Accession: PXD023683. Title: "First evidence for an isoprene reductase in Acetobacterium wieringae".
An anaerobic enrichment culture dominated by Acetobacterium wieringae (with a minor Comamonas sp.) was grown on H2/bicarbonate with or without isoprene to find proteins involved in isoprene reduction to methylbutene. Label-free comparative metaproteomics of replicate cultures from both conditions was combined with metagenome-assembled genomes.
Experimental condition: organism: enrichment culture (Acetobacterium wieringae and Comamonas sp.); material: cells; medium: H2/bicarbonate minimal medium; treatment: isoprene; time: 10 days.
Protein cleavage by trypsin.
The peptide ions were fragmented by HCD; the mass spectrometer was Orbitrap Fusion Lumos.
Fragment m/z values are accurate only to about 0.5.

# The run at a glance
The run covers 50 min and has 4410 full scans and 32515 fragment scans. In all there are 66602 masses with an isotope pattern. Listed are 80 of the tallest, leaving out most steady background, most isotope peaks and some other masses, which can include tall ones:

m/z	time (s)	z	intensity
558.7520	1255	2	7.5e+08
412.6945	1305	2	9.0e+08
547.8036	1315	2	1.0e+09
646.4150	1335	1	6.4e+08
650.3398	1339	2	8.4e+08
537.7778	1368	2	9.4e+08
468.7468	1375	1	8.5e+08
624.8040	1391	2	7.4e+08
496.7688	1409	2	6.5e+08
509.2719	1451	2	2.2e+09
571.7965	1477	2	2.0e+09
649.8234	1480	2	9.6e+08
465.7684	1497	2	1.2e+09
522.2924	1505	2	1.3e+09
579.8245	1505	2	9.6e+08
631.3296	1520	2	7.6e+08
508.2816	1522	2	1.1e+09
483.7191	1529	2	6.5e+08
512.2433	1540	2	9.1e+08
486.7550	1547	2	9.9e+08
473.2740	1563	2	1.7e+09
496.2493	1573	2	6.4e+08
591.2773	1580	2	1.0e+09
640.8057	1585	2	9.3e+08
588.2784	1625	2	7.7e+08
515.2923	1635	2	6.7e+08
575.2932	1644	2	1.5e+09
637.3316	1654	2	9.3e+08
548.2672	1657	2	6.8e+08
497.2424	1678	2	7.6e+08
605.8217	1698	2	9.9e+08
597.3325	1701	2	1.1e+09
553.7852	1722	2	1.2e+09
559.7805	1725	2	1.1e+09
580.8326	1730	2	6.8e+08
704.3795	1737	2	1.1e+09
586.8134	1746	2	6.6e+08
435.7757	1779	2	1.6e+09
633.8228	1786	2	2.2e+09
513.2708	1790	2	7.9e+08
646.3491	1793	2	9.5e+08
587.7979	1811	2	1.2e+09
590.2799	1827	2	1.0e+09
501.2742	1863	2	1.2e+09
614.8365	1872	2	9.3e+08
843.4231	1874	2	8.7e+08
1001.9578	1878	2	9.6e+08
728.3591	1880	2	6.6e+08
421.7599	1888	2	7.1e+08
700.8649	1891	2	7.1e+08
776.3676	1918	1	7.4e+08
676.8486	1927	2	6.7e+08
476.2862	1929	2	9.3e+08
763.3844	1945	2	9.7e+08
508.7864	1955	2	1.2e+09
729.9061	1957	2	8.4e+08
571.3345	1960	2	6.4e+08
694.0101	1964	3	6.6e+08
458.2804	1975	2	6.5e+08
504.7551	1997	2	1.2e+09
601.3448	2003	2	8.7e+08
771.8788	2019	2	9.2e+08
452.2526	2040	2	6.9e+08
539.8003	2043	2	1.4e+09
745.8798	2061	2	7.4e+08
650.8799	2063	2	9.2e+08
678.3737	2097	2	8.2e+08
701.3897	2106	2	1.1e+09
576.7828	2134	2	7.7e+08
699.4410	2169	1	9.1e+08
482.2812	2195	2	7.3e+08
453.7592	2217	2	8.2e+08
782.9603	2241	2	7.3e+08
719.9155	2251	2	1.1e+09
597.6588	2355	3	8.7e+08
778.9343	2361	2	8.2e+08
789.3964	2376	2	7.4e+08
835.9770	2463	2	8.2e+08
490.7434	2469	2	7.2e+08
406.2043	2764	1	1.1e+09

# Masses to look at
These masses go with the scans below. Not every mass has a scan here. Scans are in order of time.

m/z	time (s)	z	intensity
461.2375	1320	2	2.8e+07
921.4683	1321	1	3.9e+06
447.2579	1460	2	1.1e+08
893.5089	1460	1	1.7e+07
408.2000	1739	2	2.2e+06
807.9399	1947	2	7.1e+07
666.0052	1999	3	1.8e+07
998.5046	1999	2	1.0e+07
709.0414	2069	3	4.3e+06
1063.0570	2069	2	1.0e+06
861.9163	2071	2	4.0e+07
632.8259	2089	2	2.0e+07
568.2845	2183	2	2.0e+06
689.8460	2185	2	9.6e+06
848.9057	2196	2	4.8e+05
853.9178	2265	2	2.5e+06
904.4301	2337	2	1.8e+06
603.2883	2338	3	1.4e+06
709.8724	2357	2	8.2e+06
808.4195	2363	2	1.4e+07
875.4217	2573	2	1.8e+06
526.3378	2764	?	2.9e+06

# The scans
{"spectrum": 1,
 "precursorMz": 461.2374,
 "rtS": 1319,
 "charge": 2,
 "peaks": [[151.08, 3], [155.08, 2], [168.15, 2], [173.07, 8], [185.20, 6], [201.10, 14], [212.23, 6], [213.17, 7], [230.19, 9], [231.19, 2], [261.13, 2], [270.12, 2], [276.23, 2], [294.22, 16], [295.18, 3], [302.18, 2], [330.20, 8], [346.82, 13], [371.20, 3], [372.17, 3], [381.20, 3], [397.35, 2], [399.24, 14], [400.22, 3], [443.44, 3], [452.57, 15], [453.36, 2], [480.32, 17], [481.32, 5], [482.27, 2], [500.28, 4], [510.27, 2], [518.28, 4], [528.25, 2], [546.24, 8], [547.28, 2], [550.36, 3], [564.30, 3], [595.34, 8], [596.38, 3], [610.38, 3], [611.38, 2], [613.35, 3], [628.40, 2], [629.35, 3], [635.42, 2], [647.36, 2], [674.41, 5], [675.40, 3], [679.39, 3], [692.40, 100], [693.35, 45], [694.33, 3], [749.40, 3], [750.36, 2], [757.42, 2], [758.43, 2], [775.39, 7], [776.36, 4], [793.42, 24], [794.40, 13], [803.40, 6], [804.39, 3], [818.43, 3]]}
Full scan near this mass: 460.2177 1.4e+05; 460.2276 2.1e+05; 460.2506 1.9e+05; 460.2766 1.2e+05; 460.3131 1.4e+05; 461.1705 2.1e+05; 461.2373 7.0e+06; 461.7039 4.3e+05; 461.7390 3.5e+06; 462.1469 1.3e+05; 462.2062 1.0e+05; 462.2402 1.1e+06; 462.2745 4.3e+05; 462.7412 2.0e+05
Putative IDs:
1) KTPDGEFK (confidence 0.95)
Labelled peaks:
- 294.22: y2
- 480.32: y4
- 595.34: y5
- 692.40: y6
- 346.82: y6++
- 793.42: y7
- 230.19: b2
- 628.40: b6
- 276.23: y2-H2O
- 674.41: y6-H2O
- 212.23: b2-H2O
- 213.17: b2-NH3
- 610.38: b6-H2O
- 757.42: b7-H2O
- 452.57: parent-H2O++
- 596.38: y5 13C
- 693.35: y6 13C
- 794.40: y7 13C

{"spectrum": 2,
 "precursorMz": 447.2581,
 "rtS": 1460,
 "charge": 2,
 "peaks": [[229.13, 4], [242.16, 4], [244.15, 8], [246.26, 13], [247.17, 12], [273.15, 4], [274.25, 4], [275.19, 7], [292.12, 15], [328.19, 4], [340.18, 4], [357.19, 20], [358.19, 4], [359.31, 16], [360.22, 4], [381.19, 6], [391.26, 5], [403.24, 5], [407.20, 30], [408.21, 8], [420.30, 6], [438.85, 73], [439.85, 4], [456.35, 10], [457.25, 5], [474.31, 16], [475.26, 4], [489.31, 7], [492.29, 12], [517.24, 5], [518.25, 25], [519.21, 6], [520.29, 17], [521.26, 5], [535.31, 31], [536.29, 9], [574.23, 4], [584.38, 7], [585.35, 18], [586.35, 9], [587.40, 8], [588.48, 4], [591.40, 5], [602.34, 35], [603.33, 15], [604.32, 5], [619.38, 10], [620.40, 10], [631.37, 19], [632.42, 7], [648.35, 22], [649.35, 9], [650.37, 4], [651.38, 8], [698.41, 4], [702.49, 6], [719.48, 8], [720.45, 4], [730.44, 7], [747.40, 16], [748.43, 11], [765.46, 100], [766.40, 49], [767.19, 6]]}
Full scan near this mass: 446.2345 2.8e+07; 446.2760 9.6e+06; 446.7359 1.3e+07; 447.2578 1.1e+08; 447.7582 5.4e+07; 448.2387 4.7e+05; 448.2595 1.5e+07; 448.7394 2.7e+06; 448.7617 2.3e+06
Putative IDs:
1) KYQDLVK (confidence 0.99)
Labelled peaks:
- 246.26: y2
- 359.31: y3
- 474.31: y4
- 602.34: y5
- 765.46: y6
- 292.12: b2
- 420.30: b3
- 535.31: b4
- 648.35: b5
- 747.40: b6
- 456.35: y4-H2O
- 584.38: y5-H2O
- 585.35: y5-NH3
- 274.25: b2-H2O
- 275.19: b2-NH3
- 403.24: b3-NH3
- 517.24: b4-H2O
- 518.25: b4-NH3
- 631.37: b5-NH3
- 730.44: b6-NH3
- 620.40: a5
- 360.22: y3 13C
- 475.26: y4 13C
- 519.21: b4-NH3 13C
- 536.29: b4 13C
- 586.35: y5-NH3 13C
- 603.33: y5 13C
- 632.42: b5-NH3 13C
- 649.35: b5 13C
- 766.40: y6 13C

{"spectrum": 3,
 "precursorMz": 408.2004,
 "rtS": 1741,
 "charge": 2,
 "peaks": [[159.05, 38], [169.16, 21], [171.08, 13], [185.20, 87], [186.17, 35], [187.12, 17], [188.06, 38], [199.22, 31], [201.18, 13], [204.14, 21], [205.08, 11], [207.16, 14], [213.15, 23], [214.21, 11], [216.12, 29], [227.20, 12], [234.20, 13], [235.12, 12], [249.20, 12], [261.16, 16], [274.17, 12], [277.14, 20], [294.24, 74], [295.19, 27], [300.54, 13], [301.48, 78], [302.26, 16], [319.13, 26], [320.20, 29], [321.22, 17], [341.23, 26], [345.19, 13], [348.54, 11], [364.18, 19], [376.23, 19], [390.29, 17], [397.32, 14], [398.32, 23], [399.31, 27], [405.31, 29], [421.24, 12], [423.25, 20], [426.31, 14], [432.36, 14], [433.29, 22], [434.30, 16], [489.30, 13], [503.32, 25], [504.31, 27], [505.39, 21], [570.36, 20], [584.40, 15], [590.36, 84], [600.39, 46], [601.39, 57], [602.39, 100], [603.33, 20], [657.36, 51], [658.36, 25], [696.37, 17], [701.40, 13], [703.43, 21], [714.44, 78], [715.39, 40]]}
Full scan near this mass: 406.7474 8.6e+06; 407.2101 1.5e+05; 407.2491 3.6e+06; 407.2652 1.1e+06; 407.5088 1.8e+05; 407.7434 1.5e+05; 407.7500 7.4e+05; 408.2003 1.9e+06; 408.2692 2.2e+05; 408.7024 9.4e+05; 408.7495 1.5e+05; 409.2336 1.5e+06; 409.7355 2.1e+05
Putative IDs:
1) TGSFEFK (confidence 0.85)
Labelled peaks:
- 294.24: y2
- 423.25: y3
- 570.36: y4
- 657.36: y5
- 714.44: y6
- 159.05: b2
- 504.31: b5-H2O
- 399.31: parent-H2O++
- 658.36: y5 13C
- 715.39: y6 13C

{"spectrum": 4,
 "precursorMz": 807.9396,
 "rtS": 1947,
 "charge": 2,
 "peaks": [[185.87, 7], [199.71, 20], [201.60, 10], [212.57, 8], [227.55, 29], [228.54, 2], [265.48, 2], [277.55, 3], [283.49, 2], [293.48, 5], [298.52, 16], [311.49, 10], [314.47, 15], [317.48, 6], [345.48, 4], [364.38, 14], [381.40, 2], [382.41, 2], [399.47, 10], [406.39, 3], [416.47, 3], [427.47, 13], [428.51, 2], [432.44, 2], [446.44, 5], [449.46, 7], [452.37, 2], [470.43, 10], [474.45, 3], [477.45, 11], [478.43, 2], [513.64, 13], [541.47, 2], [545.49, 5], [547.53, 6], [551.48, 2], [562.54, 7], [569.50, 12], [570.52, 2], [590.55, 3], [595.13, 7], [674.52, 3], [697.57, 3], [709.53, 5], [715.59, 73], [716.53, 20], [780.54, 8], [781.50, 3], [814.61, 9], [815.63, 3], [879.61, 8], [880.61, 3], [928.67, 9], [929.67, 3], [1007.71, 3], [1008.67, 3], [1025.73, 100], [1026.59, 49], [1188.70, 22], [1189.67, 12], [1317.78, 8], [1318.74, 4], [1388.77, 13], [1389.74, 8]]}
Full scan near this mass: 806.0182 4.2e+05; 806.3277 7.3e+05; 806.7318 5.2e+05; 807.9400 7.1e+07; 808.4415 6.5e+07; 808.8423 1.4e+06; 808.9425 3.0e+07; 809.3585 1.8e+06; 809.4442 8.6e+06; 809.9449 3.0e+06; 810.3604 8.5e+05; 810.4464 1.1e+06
Putative IDs:
1) ILAEYPNVPATEAVK (confidence 0.99)
Labelled peaks:
- 317.48: y3
- 446.44: y4
- 547.53: y5
- 715.59: y7
- 814.61: y8
- 928.67: y9
- 1025.73: y10
- 513.64: y10++
- 1188.70: y11
- 595.13: y11++
- 1317.78: y12
- 1388.77: y13
- 227.55: b2
- 298.52: b3
- 427.47: b4
- 590.55: b5
- 697.57: y7-H2O
- 1007.71: y10-H2O
- 1008.67: y10-NH3
- 399.47: a4
- 562.54: a5
- 716.53: y7 13C
- 815.63: y8 13C
- 929.67: y9 13C
- 1026.59: y10 13C
- 1189.67: y11 13C
- 1318.74: y12 13C
- 1389.74: y13 13C

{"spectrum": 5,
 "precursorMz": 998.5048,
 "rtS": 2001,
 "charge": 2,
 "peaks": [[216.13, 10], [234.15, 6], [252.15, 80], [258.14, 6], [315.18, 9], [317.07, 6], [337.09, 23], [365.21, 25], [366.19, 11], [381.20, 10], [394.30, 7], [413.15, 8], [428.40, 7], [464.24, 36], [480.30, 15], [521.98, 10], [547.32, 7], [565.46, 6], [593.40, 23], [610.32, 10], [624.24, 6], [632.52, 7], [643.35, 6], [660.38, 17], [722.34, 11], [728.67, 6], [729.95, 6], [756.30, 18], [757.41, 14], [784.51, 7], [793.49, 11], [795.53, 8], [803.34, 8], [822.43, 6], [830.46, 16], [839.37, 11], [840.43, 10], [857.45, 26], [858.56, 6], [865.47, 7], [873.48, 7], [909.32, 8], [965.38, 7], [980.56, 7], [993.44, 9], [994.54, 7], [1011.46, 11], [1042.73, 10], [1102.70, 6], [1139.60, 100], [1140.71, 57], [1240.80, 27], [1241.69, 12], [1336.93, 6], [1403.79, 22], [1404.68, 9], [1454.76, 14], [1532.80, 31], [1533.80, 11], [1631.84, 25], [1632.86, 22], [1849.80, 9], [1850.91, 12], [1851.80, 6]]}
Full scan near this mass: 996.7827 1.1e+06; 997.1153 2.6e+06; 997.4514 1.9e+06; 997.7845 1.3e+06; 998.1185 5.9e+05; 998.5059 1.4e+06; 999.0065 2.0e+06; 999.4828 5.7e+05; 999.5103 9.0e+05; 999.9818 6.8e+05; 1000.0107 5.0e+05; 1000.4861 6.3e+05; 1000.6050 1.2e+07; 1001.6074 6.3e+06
Putative IDs:
1) GGHIVEYTPPDAVIEAAEK (confidence 0.99)
Labelled peaks:
- 547.32: y5
- 660.38: y6
- 830.46: y8
- 1042.73: y10
- 521.98: y10++
- 1139.60: y11
- 1240.80: y12
- 1403.79: y13
- 1532.80: y14
- 1631.84: y15
- 252.15: b3
- 365.21: b4
- 464.24: b5
- 593.40: b6
- 756.30: b7
- 857.45: b8
- 1849.80: b18
- 258.14: y2-H2O
- 643.35: y6-NH3
- 234.15: b3-H2O
- 839.37: b8-H2O
- 565.46: a6
- 858.56: b8 13C
- 1140.71: y11 13C
- 1241.69: y12 13C
- 1404.68: y13 13C
- 1533.80: y14 13C
- 1632.86: y15 13C
- 1850.91: b18 13C

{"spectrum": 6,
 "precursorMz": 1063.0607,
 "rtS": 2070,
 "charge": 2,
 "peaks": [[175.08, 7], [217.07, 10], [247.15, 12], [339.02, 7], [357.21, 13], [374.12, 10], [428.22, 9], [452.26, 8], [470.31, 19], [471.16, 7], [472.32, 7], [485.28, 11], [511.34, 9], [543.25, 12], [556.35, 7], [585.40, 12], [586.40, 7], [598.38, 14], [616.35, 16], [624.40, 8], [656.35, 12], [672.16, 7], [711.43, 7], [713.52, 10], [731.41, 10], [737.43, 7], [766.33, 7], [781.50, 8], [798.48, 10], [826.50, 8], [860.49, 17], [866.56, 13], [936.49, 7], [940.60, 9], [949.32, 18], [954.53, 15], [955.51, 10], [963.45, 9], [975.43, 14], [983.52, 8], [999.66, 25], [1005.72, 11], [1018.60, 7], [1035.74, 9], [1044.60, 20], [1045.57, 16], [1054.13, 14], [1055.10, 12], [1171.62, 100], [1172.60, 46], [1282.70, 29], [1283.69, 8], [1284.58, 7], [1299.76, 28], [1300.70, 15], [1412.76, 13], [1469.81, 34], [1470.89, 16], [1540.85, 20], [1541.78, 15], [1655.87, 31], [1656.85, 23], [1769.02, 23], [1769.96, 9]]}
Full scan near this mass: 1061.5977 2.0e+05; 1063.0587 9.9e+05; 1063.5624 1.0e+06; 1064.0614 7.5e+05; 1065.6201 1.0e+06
Putative IDs:
1) DLKIDAGLQPVDEDTVVAAR (confidence 0.99)
Labelled peaks:
- 175.08: y1
- 616.35: y6
- 731.41: y7
- 860.49: y8
- 975.43: y9
- 1171.62: y11
- 1299.76: y12
- 1412.76: y13
- 1469.81: y14
- 1540.85: y15
- 1655.87: y16
- 1769.02: y17
- 949.32: y18++
- 1005.72: y19++
- 357.21: b3
- 470.31: b4
- 585.40: b5
- 656.35: b6
- 826.50: b8
- 954.53: b9
- 598.38: y6-H2O
- 1282.70: y12-NH3
- 452.26: b4-H2O
- 936.49: b9-H2O
- 624.40: b12-H2O++
- 798.48: a8
- 713.52: b7 or y7-H2O
- 1054.13: parent-H2O++
- 471.16: b4 13C
- 955.51: b9 13C
- 1172.60: y11 13C
- 1283.69: y12-NH3 13C
- 1300.70: y12 13C
- 1470.89: y14 13C
- 1541.78: y15 13C
- 1656.85: y16 13C
- 1769.96: y17 13C

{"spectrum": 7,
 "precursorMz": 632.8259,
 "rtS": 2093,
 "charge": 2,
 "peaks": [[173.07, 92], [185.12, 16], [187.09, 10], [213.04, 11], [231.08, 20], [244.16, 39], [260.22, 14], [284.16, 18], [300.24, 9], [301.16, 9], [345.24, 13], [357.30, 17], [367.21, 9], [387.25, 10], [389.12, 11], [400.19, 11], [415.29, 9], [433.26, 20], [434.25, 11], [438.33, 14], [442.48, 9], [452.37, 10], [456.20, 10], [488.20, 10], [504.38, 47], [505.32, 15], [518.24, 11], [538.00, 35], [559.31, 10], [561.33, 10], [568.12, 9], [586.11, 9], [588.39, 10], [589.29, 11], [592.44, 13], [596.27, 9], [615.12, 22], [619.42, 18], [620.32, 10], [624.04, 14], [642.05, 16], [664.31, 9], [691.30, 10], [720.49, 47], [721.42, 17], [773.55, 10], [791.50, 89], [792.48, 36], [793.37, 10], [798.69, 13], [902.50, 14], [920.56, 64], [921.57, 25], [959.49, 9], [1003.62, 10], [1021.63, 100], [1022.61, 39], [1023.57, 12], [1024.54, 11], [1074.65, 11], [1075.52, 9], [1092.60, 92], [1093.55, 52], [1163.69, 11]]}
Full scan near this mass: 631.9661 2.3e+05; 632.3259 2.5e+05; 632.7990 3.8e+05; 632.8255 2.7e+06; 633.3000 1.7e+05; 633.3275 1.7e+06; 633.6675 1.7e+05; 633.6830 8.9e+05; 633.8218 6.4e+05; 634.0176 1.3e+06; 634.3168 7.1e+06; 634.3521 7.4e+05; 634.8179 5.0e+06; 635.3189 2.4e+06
Putative IDs: none found

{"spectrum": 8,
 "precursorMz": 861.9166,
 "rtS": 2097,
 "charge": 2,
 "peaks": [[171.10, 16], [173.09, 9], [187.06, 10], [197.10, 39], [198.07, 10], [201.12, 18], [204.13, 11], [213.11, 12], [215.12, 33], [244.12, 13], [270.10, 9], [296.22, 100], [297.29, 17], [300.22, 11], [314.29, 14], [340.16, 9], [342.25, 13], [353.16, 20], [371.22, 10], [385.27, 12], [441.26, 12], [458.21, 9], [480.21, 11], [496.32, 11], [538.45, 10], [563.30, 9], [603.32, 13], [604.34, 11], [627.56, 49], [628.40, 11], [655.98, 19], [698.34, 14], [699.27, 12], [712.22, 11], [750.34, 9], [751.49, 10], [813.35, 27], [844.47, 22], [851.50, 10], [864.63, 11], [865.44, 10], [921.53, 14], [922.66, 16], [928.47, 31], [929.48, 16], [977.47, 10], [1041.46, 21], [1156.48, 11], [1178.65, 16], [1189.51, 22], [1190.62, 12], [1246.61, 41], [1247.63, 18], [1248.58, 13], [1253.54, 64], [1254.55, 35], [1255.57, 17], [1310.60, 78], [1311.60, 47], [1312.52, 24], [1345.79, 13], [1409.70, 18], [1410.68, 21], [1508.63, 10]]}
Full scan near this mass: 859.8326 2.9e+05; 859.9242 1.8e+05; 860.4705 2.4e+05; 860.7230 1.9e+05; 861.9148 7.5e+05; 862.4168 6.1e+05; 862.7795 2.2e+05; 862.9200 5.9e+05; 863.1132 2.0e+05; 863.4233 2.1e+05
Putative IDs:
1) ITVVGPDIDDAM[Oxidation]FEGK (confidence 0.99)
Labelled peaks:
- 204.13: y2
- 480.21: y4
- 698.34: y6
- 813.35: y7
- 928.47: y8
- 1041.46: y9
- 1156.48: y10
- 1253.54: y11
- 627.56: y11++
- 1310.60: y12
- 655.98: y12++
- 1409.70: y13
- 1508.63: y14
- 215.12: b2
- 314.29: b3
- 197.10: b2-H2O
- 296.22: b3-H2O
- 385.27: a4
- 187.06: y2-NH3 or a2
- 929.48: y8 13C
- 1254.55: y11 13C
- 1311.60: y12 13C

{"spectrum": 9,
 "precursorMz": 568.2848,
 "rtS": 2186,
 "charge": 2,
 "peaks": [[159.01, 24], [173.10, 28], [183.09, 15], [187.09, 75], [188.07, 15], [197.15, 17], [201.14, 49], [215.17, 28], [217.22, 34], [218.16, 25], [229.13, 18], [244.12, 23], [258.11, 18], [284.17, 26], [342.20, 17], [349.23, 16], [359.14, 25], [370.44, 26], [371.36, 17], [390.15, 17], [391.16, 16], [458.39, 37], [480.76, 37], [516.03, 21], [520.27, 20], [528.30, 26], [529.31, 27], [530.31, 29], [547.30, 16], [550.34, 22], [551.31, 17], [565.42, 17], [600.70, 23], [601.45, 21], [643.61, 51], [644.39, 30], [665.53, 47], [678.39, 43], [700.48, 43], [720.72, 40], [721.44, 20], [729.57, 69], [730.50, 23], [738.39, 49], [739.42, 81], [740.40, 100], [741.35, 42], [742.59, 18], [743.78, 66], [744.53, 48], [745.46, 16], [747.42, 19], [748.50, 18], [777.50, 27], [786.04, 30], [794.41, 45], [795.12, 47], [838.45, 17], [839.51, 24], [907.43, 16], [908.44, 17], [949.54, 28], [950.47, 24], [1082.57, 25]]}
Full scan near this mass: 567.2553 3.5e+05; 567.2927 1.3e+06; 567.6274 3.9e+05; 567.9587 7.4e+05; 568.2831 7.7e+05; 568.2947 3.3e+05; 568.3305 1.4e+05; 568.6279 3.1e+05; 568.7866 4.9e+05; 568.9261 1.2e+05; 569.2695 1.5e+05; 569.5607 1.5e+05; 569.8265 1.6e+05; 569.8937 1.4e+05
Putative IDs:
1) DAGDVAAEFLK (confidence 0.95)
Labelled peaks:
- 678.39: y6
- 777.50: y7
- 949.54: y9
- 187.09: b2
- 244.12: b3
- 359.14: b4
- 529.31: b6
- 159.01: a2

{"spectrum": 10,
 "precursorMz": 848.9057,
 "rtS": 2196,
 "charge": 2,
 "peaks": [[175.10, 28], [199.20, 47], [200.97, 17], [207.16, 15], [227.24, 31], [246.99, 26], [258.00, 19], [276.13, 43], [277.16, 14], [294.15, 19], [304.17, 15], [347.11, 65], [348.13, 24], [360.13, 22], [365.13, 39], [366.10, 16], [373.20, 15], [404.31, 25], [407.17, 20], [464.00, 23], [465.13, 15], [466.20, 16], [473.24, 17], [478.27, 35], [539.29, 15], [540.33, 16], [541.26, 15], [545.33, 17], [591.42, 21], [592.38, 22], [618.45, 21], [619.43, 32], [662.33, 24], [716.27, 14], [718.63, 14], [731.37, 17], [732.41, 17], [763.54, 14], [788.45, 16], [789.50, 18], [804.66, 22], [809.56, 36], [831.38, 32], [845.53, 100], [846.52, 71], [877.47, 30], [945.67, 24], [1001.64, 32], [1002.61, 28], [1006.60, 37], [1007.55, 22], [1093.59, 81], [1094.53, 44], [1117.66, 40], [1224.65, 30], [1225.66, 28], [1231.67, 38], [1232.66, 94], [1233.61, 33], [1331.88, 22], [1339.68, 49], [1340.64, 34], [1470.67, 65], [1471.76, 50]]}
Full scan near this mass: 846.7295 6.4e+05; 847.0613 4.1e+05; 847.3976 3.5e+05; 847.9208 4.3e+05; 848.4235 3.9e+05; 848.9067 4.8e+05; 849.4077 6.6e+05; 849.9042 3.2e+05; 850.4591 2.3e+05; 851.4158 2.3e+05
Putative IDs:
1) LIMDMSENTALAMTR (confidence 0.99)
Labelled peaks:
- 175.10: y1
- 276.13: y2
- 407.17: y3
- 478.27: y4
- 591.42: y5
- 662.33: y6
- 763.54: y7
- 877.47: y8
- 1006.60: y9
- 1093.59: y10
- 1224.65: y11
- 1339.68: y12
- 1470.67: y13
- 227.24: b2
- 473.24: b4
- 199.20: a2
- 1007.55: y9 13C
- 1094.53: y10 13C
- 1225.66: y11 13C
- 1340.64: y12 13C
- 1471.76: y13 13C

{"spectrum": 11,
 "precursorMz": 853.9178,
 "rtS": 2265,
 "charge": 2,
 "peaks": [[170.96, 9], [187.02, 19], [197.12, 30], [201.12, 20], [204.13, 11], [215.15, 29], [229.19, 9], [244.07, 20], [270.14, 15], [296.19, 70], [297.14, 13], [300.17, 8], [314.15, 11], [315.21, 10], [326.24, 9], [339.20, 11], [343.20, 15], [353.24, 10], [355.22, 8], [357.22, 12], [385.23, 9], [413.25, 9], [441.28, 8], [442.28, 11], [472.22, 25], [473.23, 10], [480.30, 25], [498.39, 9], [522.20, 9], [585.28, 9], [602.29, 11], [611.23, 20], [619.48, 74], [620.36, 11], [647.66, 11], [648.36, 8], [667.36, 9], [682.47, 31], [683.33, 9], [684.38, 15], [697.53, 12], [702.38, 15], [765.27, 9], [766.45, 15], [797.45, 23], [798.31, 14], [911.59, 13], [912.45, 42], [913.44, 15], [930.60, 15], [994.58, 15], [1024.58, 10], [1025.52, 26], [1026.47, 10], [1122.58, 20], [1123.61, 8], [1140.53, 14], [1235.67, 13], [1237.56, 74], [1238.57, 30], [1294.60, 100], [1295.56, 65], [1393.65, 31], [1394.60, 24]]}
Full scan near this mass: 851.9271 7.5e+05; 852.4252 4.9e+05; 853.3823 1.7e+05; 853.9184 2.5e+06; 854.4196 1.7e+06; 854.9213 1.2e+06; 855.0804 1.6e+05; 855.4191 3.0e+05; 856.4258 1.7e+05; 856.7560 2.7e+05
Compared with scan 8, the neutral mass is about 16.00 Da lighter. Shared peaks include scan 8's b2, b3, y2 and y4. Shifted by that mass, divided by the ion's charge: scan 8's y8 to 912.45, y10 to 1140.53, y11 to 1237.56, y11++ to 619.48, y12 to 1294.60.
Putative IDs:
1) ITVVGPDIDDAMFEGK (confidence 0.99)
Labelled peaks:
- 204.13: y2
- 480.30: y4
- 611.23: y5
- 912.45: y8
- 1140.53: y10
- 1237.56: y11
- 619.48: y11++
- 1294.60: y12
- 1393.65: y13
- 697.53: y13++
- 215.15: b2
- 314.15: b3
- 413.25: b4
- 197.12: b2-H2O
- 296.19: b3-H2O
- 385.23: a4
- 442.28: a5
- 682.47: b7 or y6
- 797.45: y7 or y15++
- 1025.52: y9 or b10
- 913.44: y8 13C
- 1238.57: y11 13C
- 1295.56: y12 13C
- 1394.60: y13 13C

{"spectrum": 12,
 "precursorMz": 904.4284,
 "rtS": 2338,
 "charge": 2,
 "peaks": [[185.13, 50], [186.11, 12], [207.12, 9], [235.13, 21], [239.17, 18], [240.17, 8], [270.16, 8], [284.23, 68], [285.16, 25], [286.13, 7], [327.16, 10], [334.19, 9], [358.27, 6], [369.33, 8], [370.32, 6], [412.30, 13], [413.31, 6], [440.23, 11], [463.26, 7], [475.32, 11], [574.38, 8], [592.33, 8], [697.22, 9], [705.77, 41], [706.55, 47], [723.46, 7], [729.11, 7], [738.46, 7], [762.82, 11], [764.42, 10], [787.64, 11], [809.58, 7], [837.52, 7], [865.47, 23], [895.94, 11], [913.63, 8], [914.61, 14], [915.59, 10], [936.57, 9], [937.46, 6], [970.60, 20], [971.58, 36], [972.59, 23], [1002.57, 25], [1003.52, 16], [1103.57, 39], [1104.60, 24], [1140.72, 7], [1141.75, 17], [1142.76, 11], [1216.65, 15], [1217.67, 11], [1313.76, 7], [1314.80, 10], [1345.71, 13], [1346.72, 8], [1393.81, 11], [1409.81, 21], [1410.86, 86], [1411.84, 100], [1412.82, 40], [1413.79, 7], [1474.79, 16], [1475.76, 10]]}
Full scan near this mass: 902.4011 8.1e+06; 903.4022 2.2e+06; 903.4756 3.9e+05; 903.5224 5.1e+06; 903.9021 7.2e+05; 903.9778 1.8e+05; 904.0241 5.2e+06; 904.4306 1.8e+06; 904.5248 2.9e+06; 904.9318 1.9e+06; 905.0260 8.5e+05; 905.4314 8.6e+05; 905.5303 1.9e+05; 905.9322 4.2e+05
Putative IDs:
1) AYVEEITHTLEEMSR (confidence 0.99)
Labelled peaks:
- 764.42: y6
- 865.47: y7
- 1002.57: y8
- 1103.57: y9
- 1216.65: y10
- 1345.71: y11
- 1474.79: y12
- 787.64: y13++
- 235.13: b2
- 334.19: b3
- 463.26: b4
- 592.33: b5
- 729.11: y12-H2O++
- 574.38: b5-H2O
- 207.12: a2
- 1003.52: y8 13C
- 1104.60: y9 13C
- 1217.67: y10 13C
- 1346.72: y11 13C
- 1475.76: y12 13C

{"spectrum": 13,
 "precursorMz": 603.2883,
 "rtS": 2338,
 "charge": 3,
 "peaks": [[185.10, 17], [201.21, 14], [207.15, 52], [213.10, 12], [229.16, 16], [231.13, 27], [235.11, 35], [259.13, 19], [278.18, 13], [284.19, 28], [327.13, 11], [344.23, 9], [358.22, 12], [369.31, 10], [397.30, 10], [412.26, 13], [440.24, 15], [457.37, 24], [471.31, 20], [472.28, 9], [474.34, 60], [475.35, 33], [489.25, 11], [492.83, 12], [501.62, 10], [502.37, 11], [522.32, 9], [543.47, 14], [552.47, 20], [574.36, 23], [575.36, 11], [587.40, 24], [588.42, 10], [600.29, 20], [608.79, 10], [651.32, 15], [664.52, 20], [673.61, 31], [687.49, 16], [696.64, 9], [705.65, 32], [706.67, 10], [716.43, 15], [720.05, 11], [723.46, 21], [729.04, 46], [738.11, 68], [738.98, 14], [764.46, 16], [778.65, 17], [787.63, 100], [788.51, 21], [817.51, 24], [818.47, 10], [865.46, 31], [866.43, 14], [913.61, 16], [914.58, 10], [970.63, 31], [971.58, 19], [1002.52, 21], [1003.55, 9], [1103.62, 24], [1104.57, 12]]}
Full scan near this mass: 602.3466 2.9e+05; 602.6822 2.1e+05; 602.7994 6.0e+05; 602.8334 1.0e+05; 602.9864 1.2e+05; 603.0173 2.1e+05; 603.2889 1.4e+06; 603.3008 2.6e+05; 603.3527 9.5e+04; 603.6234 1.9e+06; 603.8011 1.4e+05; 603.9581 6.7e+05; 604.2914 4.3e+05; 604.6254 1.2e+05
Same neutral mass as scan 12, in a different charge state and at about the same time. Shared peaks include scan 12's b2, y6, y7, y8, y9 and y13++.
Putative IDs:
1) AYVEEITHTLEEMSR (confidence 0.99)
Labelled peaks:
- 522.32: y4
- 651.32: y5
- 764.46: y6
- 865.46: y7
- 1002.52: y8
- 1103.62: y9
- 552.47: y9++
- 608.79: y10++
- 673.61: y11++
- 738.11: y12++
- 787.63: y13++
- 235.11: b2
- 817.51: b14++
- 729.04: y12-H2O++
- 207.15: a2
- 866.43: y7 13C
- 1003.55: y8 13C
- 1104.57: y9 13C

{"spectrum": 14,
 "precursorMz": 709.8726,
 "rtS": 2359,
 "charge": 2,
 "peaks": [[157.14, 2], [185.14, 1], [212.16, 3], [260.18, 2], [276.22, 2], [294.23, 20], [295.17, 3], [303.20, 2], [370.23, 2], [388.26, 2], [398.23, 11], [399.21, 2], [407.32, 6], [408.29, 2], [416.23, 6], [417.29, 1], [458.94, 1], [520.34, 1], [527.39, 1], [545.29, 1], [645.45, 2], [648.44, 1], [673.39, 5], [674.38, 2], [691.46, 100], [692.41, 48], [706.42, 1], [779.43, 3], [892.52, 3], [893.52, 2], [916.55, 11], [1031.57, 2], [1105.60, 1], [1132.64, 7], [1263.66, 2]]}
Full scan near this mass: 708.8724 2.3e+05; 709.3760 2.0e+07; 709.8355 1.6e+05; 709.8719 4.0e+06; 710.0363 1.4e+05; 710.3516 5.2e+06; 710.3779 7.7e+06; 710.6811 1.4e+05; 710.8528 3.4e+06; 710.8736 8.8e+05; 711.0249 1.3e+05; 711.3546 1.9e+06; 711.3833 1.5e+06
Putative IDs:
1) AIENVIMMDVVGK (confidence 0.90)
Labelled peaks:
- 303.20: y3
- 779.43: y7
- 892.52: y8
- 185.14: b2
- 157.14: a2
- 893.52: y8 13C

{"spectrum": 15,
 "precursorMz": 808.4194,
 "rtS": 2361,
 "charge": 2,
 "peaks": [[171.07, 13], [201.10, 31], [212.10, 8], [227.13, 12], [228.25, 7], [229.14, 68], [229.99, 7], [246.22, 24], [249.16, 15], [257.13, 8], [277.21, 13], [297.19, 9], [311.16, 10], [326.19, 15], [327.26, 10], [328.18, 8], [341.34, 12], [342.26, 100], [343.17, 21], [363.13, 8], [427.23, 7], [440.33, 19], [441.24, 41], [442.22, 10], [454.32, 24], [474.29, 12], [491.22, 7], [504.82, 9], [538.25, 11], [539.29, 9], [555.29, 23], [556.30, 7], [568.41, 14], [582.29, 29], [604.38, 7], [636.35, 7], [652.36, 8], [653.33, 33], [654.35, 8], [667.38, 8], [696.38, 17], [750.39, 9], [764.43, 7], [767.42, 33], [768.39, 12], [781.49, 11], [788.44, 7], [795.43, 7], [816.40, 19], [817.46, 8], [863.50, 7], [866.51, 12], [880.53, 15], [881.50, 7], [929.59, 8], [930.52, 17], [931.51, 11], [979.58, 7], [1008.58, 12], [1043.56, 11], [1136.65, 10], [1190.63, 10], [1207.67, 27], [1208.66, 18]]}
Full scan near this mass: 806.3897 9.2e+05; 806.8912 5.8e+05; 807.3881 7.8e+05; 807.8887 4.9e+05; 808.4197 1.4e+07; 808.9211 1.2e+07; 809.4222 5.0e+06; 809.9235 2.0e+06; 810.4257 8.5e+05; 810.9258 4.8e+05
Putative IDs:
1) DLLVNPEVQQAYLGG (confidence 0.99)
Labelled peaks:
- 246.22: y3
- 229.14: b2
- 342.26: b3
- 441.24: b4
- 555.29: b5
- 652.36: b6
- 781.49: b7
- 880.53: b8
- 1008.58: b9
- 1136.65: b10
- 1207.67: b11
- 1043.56: y10-H2O
- 212.10: b2-NH3
- 538.25: b5-NH3
- 764.43: b7-NH3
- 863.50: b8-NH3
- 1190.63: b11-NH3
- 201.10: a2
- 442.22: b4 13C
- 556.30: b5 13C
- 881.50: b8 13C
- 1208.66: b11 13C

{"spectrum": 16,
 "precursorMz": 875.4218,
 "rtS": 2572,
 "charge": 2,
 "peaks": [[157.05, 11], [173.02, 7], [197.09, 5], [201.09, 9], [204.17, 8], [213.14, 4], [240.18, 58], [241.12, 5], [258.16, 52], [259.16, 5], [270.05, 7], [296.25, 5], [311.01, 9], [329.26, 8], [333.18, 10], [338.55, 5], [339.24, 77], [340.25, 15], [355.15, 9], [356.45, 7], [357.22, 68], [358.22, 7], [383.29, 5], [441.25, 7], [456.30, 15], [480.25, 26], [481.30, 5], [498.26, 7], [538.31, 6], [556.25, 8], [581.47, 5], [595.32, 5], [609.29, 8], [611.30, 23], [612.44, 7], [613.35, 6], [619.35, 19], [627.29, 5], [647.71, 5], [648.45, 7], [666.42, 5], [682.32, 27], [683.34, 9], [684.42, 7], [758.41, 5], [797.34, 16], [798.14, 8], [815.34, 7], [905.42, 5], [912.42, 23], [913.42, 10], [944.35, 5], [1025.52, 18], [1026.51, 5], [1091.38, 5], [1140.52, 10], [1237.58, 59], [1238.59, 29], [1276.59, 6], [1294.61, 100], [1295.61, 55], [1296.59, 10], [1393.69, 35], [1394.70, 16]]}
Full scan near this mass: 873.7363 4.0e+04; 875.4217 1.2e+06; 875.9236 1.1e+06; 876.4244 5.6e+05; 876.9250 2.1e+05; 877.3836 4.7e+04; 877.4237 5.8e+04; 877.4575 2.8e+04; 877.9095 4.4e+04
Relative to scan 11, this peptide measures about 43.01 Da heavier. The peaks in common include that scan's y4, y5, y8, y10, y11, y11++, y12 and y13. Shifted by that mass: scan 11's b2 to 258.16, b3 to 357.22, b4 to 456.30.
Putative IDs:
1) [Carbamyl]-ITVVGPDIDDAMFEGK (confidence 0.85)
Labelled peaks:
- 204.17: y2
- 333.18: y3
- 480.25: y4
- 611.30: y5
- 682.32: y6
- 797.34: y7
- 912.42: y8
- 1025.52: y9
- 1140.52: y10
- 1237.58: y11
- 619.35: y11++
- 1294.61: y12
- 647.71: y12++
- 1393.69: y13
- 157.05: b1
- 258.16: b2
- 357.22: b3
- 456.30: b4
- 1276.59: y12-H2O
- 240.18: b2-H2O
- 339.24: b3-H2O
- 329.26: a3
- 358.22: b3 13C
- 481.30: y4 13C
- 612.44: y5 13C
- 683.34: y6 13C
- 798.14: y7 13C
- 913.42: y8 13C
- 1026.51: y9 13C
- 1238.59: y11 13C
- 1295.61: y12 13C
- 1394.70: y13 13C

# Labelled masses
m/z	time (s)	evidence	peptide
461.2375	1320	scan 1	KTPDGEFK
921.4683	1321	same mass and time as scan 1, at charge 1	KTPDGEFK
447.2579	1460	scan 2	KYQDLVK
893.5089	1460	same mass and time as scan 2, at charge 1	KYQDLVK
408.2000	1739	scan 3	TGSFEFK
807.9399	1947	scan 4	ILAEYPNVPATEAVK
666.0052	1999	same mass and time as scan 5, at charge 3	GGHIVEYTPPDAVIEAAEK
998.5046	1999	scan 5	GGHIVEYTPPDAVIEAAEK
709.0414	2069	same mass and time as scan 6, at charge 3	DLKIDAGLQPVDEDTVVAAR
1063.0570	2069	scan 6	DLKIDAGLQPVDEDTVVAAR
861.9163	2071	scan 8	ITVVGPDIDDAM[Oxidation]FEGK
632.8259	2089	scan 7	unknown
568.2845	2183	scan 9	DAGDVAAEFLK
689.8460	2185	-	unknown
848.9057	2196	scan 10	LIMDMSENTALAMTR
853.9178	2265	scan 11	ITVVGPDIDDAMFEGK
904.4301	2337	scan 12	AYVEEITHTLEEMSR
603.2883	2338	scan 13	AYVEEITHTLEEMSR
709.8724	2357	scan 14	AIENVIMMDVVGK
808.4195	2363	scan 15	DLLVNPEVQQAYLGG
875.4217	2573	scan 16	[Carbamyl]-ITVVGPDIDDAMFEGK
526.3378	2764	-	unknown